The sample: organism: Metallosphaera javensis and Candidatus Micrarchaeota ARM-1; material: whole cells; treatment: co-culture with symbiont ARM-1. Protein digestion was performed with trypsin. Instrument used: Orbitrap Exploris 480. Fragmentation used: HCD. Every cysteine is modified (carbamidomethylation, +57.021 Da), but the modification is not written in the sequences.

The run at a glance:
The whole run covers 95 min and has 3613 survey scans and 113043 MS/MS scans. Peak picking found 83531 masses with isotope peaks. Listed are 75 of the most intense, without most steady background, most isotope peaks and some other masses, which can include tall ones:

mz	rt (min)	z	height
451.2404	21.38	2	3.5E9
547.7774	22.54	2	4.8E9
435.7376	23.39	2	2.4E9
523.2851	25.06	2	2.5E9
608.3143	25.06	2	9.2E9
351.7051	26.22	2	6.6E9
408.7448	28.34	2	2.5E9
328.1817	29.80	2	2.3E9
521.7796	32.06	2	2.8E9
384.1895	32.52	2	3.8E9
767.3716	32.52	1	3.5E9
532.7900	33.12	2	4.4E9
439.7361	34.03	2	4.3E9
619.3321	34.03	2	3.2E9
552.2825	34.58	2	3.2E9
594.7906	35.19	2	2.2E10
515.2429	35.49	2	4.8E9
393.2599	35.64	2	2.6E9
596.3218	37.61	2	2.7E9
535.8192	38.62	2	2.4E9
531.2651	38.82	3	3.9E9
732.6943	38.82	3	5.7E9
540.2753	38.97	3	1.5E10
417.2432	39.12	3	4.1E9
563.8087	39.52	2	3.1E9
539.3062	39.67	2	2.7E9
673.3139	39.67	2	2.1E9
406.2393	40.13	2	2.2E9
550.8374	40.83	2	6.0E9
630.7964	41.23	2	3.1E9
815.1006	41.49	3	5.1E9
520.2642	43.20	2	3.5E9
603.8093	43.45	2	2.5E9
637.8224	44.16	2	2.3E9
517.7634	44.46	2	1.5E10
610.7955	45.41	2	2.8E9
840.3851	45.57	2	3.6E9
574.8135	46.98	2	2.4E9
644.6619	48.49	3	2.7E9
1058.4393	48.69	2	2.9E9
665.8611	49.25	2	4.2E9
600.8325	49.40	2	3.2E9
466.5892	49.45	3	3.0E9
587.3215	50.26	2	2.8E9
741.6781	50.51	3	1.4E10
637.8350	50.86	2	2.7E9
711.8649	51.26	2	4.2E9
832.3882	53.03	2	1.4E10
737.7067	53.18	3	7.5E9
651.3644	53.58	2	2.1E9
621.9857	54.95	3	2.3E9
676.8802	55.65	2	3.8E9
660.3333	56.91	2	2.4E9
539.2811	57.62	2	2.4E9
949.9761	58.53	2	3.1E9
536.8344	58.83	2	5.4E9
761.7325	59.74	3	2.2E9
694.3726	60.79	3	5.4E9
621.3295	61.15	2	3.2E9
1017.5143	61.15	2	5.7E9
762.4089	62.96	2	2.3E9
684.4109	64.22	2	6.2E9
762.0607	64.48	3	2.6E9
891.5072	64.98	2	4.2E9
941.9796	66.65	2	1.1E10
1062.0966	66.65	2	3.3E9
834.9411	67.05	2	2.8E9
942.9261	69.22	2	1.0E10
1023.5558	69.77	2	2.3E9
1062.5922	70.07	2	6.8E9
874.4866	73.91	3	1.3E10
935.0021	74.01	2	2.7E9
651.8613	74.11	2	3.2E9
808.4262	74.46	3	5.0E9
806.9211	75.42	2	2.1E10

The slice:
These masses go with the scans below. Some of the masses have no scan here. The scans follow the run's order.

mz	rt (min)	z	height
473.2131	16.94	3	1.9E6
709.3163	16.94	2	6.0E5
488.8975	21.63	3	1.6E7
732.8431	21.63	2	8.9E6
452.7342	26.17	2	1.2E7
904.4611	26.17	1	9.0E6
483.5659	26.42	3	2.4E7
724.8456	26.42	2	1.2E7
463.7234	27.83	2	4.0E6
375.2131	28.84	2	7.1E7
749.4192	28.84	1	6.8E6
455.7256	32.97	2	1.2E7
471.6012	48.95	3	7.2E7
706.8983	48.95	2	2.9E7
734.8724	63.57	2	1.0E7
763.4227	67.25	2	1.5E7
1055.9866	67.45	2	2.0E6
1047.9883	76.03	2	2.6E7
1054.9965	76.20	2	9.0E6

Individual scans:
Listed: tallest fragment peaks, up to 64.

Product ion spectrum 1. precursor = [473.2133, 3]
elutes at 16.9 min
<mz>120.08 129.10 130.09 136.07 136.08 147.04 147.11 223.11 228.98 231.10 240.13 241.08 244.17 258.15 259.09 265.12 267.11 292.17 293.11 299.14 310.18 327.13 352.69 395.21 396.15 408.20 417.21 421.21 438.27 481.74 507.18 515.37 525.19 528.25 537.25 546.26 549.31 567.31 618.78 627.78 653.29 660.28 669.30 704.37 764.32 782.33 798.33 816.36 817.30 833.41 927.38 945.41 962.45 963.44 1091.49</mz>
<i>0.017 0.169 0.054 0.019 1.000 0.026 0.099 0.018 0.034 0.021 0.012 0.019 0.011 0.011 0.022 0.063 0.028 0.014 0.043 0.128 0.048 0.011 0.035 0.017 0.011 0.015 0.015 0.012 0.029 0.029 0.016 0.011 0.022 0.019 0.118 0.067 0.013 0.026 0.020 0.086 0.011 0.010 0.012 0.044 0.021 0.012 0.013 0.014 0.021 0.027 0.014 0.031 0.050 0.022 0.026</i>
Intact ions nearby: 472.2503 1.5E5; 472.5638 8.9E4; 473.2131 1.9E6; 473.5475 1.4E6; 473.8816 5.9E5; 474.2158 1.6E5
Plausible peptides:
1. YYEEEHEKYK, 0.99
Fragment matches: Y immonium at 136.08 | y1-H2O at 129.10 | a2 at 299.14 | y8-H2O++ at 537.25 | y1 at 147.11 | y9++ at 627.78 | y8++ at 546.26 | internal-YE-CO at 265.12 | y1-NH3 at 130.09 | y7 at 962.45 | y2 at 310.18 | y5 at 704.37 | internal-YE at 293.11 | y5++ at 352.69 | y7++ at 481.74 | y3 at 438.27 | internal-EH at 267.11 | y6 at 833.41 | y4 at 567.31 | y8 at 1091.49 | internal-EE at 259.09 | internal-EEEH at 525.19 | internal-EE-CO at 231.10 | y9-H2O++ at 618.78 | internal-EE-H2O at 241.08 | y6-H2O++ at 408.20 | y6++ at 417.21 | y2-H2O at 292.17 | y4-H2O at 549.31 | internal-EKY at 421.21 | internal-EK-H2O at 240.13 | internal-EK at 258.15 | b2 at 327.13 | internal-EEH at 396.15

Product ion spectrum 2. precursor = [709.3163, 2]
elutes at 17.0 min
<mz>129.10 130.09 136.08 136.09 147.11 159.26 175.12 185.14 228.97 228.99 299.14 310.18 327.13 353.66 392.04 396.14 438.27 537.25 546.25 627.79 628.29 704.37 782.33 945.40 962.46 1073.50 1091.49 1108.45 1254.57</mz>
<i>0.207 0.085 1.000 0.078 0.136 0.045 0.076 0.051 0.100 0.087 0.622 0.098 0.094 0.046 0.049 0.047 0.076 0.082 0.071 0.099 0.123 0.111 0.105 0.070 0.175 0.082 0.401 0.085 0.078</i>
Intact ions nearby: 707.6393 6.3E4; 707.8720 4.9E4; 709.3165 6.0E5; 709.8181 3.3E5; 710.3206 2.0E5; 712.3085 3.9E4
Same neutral mass as scan 1, at another charge and at about the same time. Shared peaks include scan 1's y1, y2, y3, y5, y7, y8, y8++ and y9++.
Plausible peptides:
1. YYEEEHEKYK, 0.99
Fragment matches: Y immonium at 136.08 | a2 at 299.14 | y8 at 1091.49 | y1-H2O at 129.10 | y7 at 962.46 | y1 at 147.11 | y9++ iso1 at 628.29 | y5 at 704.37 | y9++ at 627.79 | y2 at 310.18 | b2 at 327.13 | y1-NH3 at 130.09 | b8 at 1108.45 | y8-H2O++ at 537.25 | y8-H2O at 1073.50 | y9 at 1254.57 | y3 at 438.27 | y8++ at 546.25

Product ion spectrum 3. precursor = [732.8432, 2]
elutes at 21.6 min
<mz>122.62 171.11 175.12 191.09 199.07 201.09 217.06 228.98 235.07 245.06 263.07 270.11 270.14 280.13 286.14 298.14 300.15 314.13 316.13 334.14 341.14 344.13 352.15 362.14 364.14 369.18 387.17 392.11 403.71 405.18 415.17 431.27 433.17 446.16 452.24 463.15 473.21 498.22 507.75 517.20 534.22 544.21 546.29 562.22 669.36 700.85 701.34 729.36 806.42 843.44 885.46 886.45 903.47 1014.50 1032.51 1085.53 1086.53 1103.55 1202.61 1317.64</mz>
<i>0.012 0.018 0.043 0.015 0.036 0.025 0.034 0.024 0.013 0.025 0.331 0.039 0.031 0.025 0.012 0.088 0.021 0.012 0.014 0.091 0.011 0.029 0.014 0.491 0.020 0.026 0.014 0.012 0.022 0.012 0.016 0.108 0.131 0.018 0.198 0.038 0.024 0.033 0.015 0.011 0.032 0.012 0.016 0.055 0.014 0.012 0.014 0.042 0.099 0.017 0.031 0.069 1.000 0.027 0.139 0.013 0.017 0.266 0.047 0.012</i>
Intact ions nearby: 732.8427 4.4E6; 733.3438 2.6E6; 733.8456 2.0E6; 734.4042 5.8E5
Plausible peptides:
1. M(ox)DVAEPPYDQKR, 0.99
Fragment matches: y7 at 903.47 | b3 at 362.14 | b2 at 263.07 | y9 at 1103.55 | y7++ at 452.24 | y8 at 1032.51 | b4 at 433.17 | y3 at 431.27 | y6 at 806.42 | a3 at 334.14 | b3-CH4SO at 298.14 | y7-NH3 at 886.45 | b5 at 562.22 | y10 at 1202.61 | y1 at 175.12 | internal-PPYDQK at 729.36 | b2-CH4SO at 199.07 | b5-CH4SO at 498.22 | a5 at 534.22 | y7-H2O at 885.46 | b3-H2O at 344.13 | y8-H2O at 1014.50 | b4-CH4SO at 369.18 | internal-AE at 201.09 | b2-H2O at 245.06 | y6++ at 403.71 | internal-VA at 171.11 | y9-NH3 at 1086.53 | y4 at 546.29 | y8-H2O++ at 507.75 | precursor-CH4SO++ iso1 at 701.34 | y9-H2O at 1085.53 | a2 at 235.07 | internal-DVA at 286.14 | b5-H2O at 544.21 | y11 at 1317.64 | precursor-CH4SO++ at 700.85 | a4 at 405.18

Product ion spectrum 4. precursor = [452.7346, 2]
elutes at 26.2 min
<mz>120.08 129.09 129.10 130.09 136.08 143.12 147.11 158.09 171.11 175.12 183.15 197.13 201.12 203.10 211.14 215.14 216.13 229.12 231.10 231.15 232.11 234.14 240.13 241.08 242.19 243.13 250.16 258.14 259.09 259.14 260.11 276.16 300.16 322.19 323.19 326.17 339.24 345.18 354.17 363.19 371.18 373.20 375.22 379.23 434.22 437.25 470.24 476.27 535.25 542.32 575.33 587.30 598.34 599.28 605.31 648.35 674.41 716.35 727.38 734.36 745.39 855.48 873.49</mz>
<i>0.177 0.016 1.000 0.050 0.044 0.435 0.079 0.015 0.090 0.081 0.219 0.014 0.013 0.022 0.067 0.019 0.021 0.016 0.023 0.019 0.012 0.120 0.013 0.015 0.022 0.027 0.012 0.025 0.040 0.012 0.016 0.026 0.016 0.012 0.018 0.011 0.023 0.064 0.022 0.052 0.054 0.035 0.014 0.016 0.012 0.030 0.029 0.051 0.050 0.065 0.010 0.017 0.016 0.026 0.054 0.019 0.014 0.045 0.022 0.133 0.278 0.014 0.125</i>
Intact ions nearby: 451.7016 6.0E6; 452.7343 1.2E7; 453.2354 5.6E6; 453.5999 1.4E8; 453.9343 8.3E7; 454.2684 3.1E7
Plausible peptides:
1. GLEEIESK, 0.99
Fragment matches: y1-H2O at 129.10 | a2 at 143.12 | y6 at 734.36 | y2 at 234.14 | b2 at 171.11 | y1 at 147.11 | y3-H2O at 345.18 | y5 at 605.31 | y3 at 363.19 | y4 at 476.27 | y1-NH3 at 130.09 | y6-H2O at 716.35 | y2-H2O at 216.13 | y5-H2O at 587.30 | b3 at 300.16
Another precursor seems to contribute: FKPIKPLCVEK/3 at m/z 453.60, with y3 at 375.22 | y4 at 535.25 | y6 at 745.39 | y7 at 873.49

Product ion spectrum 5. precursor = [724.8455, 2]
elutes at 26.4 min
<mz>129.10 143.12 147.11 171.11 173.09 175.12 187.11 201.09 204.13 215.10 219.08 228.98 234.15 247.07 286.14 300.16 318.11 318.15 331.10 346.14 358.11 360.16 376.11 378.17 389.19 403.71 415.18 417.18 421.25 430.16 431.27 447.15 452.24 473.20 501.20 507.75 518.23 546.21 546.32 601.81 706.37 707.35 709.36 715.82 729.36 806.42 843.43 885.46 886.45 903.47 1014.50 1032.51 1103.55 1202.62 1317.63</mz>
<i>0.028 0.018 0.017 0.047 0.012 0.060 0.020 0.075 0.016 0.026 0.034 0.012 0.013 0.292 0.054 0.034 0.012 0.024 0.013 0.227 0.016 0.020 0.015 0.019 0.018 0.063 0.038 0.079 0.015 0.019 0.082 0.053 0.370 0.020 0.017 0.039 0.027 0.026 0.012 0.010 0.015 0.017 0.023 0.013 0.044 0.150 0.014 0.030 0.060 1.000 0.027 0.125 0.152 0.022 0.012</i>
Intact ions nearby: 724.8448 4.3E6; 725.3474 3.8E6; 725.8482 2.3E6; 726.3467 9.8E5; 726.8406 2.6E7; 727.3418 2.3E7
Compared with scan 3, this peptide measures about 16.00 Da lighter. Recurring here: that scan's y6, y6++, y7, y7++, y8, y9, y10 and y11. Shifted by that mass: scan 3's b2 to 247.07, b3 to 346.14, b4 to 417.18.
Plausible peptides:
1. MDVAEPPYDQKR, 0.99
Fragment matches: y7 at 903.47 | y7++ at 452.24 | b2 at 247.07 | b3 at 346.14 | y9 at 1103.55 | y6 at 806.42 | y8 at 1032.51 | y3 at 431.27 | b4 at 417.18 | internal-AE at 201.09 | y6++ at 403.71 | y7-NH3 at 886.45 | y1 at 175.12 | internal-DVA at 286.14 | internal-VA at 171.11 | internal-PPYDQK at 729.36 | y8-H2O++ at 507.75 | internal-DVAE at 415.18 | internal-VAE at 300.16 | a2 at 219.08 | y7-H2O at 885.46 | y8-H2O at 1014.50 | internal-DV at 215.10 | a3 at 318.15 | y5 at 709.36 | y10 at 1202.62 | internal-PPYD at 473.20 | internal-DV-CO at 187.11 | internal-VA-CO at 143.12 | a4 at 389.19 | internal-AE-CO at 173.09 | y11 at 1317.63 | y10++ at 601.81

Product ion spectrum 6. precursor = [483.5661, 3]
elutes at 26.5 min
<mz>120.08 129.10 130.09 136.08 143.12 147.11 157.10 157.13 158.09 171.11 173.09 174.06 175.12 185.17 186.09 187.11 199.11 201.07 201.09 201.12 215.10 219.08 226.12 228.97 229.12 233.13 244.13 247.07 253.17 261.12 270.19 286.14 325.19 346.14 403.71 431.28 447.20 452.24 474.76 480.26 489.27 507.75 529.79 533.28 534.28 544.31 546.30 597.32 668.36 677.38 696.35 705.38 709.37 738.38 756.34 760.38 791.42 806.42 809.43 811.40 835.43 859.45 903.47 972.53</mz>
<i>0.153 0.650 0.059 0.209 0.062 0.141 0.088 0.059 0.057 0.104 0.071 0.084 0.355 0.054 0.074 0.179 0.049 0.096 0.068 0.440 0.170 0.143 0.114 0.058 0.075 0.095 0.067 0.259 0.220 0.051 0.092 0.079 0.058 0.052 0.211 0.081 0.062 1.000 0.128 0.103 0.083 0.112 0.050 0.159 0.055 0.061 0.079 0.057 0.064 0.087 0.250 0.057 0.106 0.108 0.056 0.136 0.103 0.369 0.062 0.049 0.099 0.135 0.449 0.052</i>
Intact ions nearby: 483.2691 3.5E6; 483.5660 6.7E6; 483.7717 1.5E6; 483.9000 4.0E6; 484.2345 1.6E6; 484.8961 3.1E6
The same neutral mass as scan 5, at another charge and at about the same time. Recurring here: scan 5's b2, b3, y1, y3, y6, y6++, y7 and y7++.
Plausible peptides:
1. MDVAEPPYDQKR, 0.99
Fragment matches: y7++ at 452.24 | y7 at 903.47 | y6 at 806.42 | y1 at 175.12 | b2 at 247.07 | y6++ at 403.71 | Y immonium at 136.08 | a2 at 219.08 | y8-H2O++ at 507.75 | y3 at 431.28 | y4 at 546.30 | internal-DVA at 286.14 | y1-NH3 at 158.09 | b3 at 346.14

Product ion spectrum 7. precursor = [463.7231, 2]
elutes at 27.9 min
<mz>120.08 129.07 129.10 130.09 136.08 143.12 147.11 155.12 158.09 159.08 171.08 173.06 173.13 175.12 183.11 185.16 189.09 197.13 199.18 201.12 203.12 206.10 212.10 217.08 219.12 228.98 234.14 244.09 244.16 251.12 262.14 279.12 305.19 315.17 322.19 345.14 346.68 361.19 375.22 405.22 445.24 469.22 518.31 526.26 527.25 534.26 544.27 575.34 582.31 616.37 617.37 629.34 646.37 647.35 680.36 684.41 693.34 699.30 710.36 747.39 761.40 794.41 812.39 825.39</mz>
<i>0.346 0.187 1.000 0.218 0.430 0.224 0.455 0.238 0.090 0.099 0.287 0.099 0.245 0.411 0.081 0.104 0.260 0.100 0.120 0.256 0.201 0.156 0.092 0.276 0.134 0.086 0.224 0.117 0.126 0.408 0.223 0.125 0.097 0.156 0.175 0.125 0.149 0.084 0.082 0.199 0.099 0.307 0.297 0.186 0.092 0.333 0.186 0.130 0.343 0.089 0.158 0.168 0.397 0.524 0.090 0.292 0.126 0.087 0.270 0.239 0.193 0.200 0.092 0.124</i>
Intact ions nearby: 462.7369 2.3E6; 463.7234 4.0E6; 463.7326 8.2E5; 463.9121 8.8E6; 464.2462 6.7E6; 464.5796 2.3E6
Plausible peptides:
1. TDQIM(ox)FR, 0.99
Fragment matches: y1 at 175.12 | y5-CH4SO at 646.37 | F immonium at 120.08 | y4 at 582.31 | y3 at 469.22 | y4-CH4SO at 518.31 | b2 at 217.08 | y5 at 710.36 | a2 at 189.09 | y3-CH4SO at 405.22 | y6-CH4SO at 761.40 | y2 at 322.19 | y5-NH3 at 693.34 | b3 at 345.14 | y6 at 825.39 | y1-NH3 at 158.09

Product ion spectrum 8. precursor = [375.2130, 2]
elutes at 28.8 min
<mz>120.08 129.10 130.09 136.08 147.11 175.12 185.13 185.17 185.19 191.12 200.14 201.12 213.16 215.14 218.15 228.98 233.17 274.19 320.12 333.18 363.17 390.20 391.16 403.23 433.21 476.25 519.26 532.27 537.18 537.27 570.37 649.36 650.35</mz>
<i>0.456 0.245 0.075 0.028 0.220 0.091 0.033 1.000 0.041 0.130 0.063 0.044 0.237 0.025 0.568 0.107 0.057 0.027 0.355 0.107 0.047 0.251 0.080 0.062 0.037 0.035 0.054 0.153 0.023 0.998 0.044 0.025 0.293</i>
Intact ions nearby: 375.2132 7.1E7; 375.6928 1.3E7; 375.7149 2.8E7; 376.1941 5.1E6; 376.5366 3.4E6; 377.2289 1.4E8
Plausible peptides:
1. VLFGDAK, 0.98
Fragment matches: a2 at 185.17 | y5 at 537.27 | y2 at 218.15 | F immonium at 120.08 | internal-FGD at 320.12 | y6 at 650.35 | y4 at 390.20 | y1-H2O at 129.10 | b2 at 213.16 | y1 at 147.11 | b5 at 532.27 | y3 at 333.18 | internal-FGDA at 391.16 | y1-NH3 at 130.09 | y2-H2O at 200.14 | y5-H2O at 519.26 | y2-NH3 at 201.12

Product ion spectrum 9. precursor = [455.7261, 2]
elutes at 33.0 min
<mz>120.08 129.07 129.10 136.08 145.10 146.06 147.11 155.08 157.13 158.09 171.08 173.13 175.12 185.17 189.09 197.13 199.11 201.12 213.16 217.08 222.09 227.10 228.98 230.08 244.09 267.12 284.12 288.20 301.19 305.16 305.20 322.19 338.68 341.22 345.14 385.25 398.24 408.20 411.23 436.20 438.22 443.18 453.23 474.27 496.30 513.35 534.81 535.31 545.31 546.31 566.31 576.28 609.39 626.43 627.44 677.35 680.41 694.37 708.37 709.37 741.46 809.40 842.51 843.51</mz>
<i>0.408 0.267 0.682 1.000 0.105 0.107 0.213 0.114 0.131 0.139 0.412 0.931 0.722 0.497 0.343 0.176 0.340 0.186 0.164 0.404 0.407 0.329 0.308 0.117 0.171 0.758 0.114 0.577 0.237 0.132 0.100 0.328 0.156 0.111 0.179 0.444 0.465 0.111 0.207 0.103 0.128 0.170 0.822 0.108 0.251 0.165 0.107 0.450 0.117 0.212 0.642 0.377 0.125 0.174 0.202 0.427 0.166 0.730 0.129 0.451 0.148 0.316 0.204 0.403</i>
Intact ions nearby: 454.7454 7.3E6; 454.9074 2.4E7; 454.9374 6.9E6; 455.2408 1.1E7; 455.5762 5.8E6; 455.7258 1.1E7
Against scan 7, the neutral mass is about 15.99 Da lighter. Shared peaks include scan 7's b2, b3, y1 and y2. Moved by the same mass: scan 7's y3 to 453.23, y4 to 566.31, y5 to 694.37, y6 to 809.40.
Plausible peptides:
1. TDQIMFR, 0.99
Fragment matches: y3 at 453.23 | y5 at 694.37 | y1 at 175.12 | y4 at 566.31 | y5-NH3 at 677.35 | F immonium at 120.08 | b2 at 217.08 | a2 at 189.09 | y2 at 322.19 | y6 at 809.40 | b3 at 345.14 | y1-NH3 at 158.09 | y2-NH3 at 305.16 | y3-NH3 at 436.20

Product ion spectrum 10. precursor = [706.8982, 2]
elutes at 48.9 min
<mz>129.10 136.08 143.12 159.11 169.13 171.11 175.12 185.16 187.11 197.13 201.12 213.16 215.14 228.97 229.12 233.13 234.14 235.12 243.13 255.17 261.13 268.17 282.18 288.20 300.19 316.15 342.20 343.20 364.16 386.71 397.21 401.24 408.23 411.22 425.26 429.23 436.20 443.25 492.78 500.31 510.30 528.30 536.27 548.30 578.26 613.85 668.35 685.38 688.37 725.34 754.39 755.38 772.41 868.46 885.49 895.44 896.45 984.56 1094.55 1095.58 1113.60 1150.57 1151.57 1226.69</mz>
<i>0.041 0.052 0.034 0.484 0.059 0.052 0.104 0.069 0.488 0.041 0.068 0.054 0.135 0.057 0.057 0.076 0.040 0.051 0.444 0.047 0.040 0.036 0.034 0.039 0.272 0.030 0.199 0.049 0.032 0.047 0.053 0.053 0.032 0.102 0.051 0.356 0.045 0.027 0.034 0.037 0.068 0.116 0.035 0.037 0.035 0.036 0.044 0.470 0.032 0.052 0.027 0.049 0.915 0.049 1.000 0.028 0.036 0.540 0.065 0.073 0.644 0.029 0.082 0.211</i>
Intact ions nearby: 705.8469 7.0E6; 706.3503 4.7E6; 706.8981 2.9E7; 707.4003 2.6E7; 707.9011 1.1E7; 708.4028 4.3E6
Plausible peptides:
1. SVIEVISPYHLR, 0.99
Fragment matches: y7 at 885.49 | y6 at 772.41 | y9 at 1113.60 | y8 at 984.56 | b2 at 187.11 | a2 at 159.11 | y5 at 685.38 | internal-IE at 243.13 | b4 at 429.23 | b3 at 300.19 | y10 at 1226.69 | internal-VIE at 342.20 | internal-IE-CO at 215.14 | b5 at 528.30 | y1 at 175.12 | b4-H2O at 411.22 | internal-VI-CO at 185.16 | b5-H2O at 510.30 | internal-IS at 201.12 | internal-EV at 229.12 | internal-VI at 213.16 | a4 at 401.24 | Y immonium at 136.08 | y3 at 425.26 | y6-NH3 at 755.38 | y6++ at 386.71 | y5-NH3 at 668.35 | y2 at 288.20 | a5 at 500.31 | y9-H2O++ at 548.30 | y10++ at 613.85 | b3-H2O at 282.18 | y8++ at 492.78 | y3-NH3 at 408.23 | y7++ at 443.25 | y6-H2O at 754.39

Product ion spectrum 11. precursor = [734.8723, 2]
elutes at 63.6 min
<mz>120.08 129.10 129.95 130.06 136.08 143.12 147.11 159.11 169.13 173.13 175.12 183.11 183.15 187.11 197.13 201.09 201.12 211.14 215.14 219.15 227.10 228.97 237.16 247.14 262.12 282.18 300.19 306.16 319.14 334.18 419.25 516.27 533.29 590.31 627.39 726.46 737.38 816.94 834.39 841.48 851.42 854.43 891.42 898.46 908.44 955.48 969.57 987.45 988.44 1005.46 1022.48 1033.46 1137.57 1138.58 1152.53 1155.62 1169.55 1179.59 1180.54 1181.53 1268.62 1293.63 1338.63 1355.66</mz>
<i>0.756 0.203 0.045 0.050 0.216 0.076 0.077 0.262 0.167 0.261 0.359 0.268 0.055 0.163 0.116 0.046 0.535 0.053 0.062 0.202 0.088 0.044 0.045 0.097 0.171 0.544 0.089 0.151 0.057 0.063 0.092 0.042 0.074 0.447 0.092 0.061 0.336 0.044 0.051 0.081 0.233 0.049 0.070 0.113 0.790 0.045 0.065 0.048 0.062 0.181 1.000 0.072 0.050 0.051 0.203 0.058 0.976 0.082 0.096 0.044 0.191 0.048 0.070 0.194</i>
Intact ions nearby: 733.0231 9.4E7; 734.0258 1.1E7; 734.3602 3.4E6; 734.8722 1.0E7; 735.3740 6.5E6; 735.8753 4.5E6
Plausible peptides:
1. ISVFNGNFGNLMR, 0.99
Fragment matches: y9 at 1022.48 | y10 at 1169.55 | y8 at 908.44 | F immonium at 120.08 | b3-H2O at 282.18 | b2 at 201.12 | y5 at 590.31 | y1 at 175.12 | y6 at 737.38 | b2-H2O at 183.11 | internal-SV-CO at 159.11 | a2 at 173.13 | y7 at 851.42 | y10-NH3 at 1152.53 | internal-VF-CO at 219.15 | y12 at 1355.66 | y11 at 1268.62 | y9-NH3 at 1005.46 | internal-FN at 262.12 | internal-SV at 187.11 | y2 at 306.16 | internal-VF at 247.14 | y3 at 419.25 | b3 at 300.19 | y4 at 533.29 | y12-NH3 at 1338.63 | y8-NH3 at 891.42 | internal-SVF at 334.18 | internal-FNG at 319.14 | y7-NH3 at 834.39

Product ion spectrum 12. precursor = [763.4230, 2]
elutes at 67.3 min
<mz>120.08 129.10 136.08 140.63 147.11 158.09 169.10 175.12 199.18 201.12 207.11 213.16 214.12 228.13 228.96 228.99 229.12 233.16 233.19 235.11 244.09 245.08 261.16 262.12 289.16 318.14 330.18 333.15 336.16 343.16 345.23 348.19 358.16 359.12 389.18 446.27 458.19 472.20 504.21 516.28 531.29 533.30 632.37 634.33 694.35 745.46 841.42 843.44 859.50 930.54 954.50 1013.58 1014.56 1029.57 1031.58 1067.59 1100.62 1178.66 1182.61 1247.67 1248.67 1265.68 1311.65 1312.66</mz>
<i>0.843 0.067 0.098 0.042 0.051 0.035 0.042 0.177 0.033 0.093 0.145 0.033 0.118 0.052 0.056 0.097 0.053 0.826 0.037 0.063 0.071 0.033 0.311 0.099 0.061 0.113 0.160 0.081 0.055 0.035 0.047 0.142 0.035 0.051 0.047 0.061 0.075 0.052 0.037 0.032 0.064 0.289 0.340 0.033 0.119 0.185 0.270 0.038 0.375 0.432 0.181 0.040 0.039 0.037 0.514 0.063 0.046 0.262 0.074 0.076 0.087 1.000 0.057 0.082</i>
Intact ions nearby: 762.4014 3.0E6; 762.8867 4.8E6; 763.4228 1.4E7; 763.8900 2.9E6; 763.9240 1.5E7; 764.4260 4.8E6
Plausible peptides:
1. FISFTANLVSTGLR, 0.70
2. FLSFTANLVSTGLR, 0.25
The I/L forms fit the peaks equally well.
Fragment matches (best match): y12 at 1265.68 | F immonium at 120.08 | a2 at 233.16 | y10 at 1031.58 | y9 at 930.54 | y8 at 859.50 | y6 at 632.37 | b2 at 261.16 | y5 at 533.30 | y11 at 1178.66 | y7 at 745.46 | y1 at 175.12 | b3-H2O at 330.18 | internal-SF-CO at 207.11 | b3 at 348.19 | internal-SFT-H2O at 318.14 | internal-IS at 201.12 | y12-NH3 at 1248.67 | y12-H2O at 1247.67 | internal-SF at 235.11 | y4 at 446.27 | internal-SFT at 336.16 | internal-NL at 228.13 | y3 at 345.23 | y10-H2O at 1013.58 | y10-NH3 at 1014.56 | y1-NH3 at 158.09 | internal-LV at 213.16 | y5-NH3 at 516.28
Another precursor seems to contribute: VNEDLIFYLENR/2 at m/z 762.89, with b2 at 214.12 | y2 at 289.16 | b3 at 343.16 | y4 at 531.29 | y5 at 694.35 | y6 at 841.42 | y7 at 954.50 | y8 at 1067.59 | y9 at 1182.61 | y10 at 1311.65

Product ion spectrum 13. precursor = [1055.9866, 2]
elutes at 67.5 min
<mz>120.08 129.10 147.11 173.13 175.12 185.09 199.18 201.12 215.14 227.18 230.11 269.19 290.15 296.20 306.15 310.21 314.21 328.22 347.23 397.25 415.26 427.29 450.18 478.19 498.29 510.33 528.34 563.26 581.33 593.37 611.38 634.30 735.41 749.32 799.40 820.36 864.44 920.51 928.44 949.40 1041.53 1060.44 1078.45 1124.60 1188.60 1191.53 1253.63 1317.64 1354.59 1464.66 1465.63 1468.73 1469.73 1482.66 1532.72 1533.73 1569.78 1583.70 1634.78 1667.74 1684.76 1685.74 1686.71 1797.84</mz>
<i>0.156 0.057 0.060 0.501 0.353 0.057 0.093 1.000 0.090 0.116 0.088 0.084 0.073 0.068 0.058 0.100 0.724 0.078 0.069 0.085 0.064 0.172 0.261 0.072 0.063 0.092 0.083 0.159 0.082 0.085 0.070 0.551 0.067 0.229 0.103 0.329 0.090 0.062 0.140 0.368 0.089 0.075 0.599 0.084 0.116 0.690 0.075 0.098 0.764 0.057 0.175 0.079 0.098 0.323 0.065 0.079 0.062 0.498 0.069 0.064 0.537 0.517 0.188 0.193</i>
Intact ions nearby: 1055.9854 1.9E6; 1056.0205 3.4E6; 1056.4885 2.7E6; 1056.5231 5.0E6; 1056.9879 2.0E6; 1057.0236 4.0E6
Plausible peptides: none found

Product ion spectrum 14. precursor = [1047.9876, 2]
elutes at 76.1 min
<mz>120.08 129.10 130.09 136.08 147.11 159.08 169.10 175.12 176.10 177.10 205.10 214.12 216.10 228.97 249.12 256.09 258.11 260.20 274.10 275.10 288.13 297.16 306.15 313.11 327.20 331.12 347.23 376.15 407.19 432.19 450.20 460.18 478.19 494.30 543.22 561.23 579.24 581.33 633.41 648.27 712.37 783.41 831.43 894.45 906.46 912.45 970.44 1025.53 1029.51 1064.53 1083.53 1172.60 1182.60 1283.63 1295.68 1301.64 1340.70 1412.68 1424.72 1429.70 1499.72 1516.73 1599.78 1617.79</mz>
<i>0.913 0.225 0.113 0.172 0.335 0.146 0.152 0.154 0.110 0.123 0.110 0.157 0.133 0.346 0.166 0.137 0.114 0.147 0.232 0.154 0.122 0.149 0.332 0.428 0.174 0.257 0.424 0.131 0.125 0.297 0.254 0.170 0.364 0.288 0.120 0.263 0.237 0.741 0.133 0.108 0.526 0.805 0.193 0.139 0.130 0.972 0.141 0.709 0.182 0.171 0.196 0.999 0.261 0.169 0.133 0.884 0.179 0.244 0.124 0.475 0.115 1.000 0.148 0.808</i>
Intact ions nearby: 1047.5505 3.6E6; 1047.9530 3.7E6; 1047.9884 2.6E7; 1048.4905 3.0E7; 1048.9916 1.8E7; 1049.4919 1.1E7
Plausible peptides: no peptide assigned

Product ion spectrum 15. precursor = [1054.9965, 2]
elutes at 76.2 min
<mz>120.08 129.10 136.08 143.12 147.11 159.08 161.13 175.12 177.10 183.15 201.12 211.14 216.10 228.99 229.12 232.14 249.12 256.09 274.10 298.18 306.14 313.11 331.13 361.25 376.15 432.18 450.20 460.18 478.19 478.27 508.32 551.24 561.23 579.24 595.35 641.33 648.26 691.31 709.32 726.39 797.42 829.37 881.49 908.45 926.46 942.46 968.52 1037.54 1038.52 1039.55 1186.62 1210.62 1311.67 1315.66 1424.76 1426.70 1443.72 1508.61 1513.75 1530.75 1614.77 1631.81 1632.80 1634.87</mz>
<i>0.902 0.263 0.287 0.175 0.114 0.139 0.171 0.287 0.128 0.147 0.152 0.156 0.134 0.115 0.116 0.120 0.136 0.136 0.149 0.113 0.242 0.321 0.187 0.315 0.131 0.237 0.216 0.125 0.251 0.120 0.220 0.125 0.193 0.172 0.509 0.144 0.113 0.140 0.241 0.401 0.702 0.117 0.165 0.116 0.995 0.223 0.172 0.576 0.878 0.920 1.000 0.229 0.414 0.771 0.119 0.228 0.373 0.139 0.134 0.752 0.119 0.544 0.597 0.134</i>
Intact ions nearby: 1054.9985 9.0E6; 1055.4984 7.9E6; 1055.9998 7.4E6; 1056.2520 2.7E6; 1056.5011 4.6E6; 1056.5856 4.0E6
Plausible peptides: unassigned

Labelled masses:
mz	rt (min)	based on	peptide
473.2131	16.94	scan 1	YYEEEHEKYK
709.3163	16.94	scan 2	YYEEEHEKYK
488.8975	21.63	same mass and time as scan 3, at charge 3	M(ox)DVAEPPYDQKR
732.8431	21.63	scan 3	M(ox)DVAEPPYDQKR
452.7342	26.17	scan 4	GLEEIESK
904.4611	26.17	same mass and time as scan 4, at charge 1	GLEEIESK
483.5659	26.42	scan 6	MDVAEPPYDQKR
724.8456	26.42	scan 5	MDVAEPPYDQKR
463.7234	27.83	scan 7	TDQIM(ox)FR
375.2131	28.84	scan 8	VLFGDAK
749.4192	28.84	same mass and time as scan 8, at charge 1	VLFGDAK
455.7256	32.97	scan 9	TDQIMFR
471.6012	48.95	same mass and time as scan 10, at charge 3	SVIEVISPYHLR
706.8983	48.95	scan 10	SVIEVISPYHLR
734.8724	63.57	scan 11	ISVFNGNFGNLMR
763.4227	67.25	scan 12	FISFTANLVSTGLR (I or L uncertain)
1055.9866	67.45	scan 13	unlabelled
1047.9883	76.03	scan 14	unlabelled
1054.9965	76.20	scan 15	unlabelled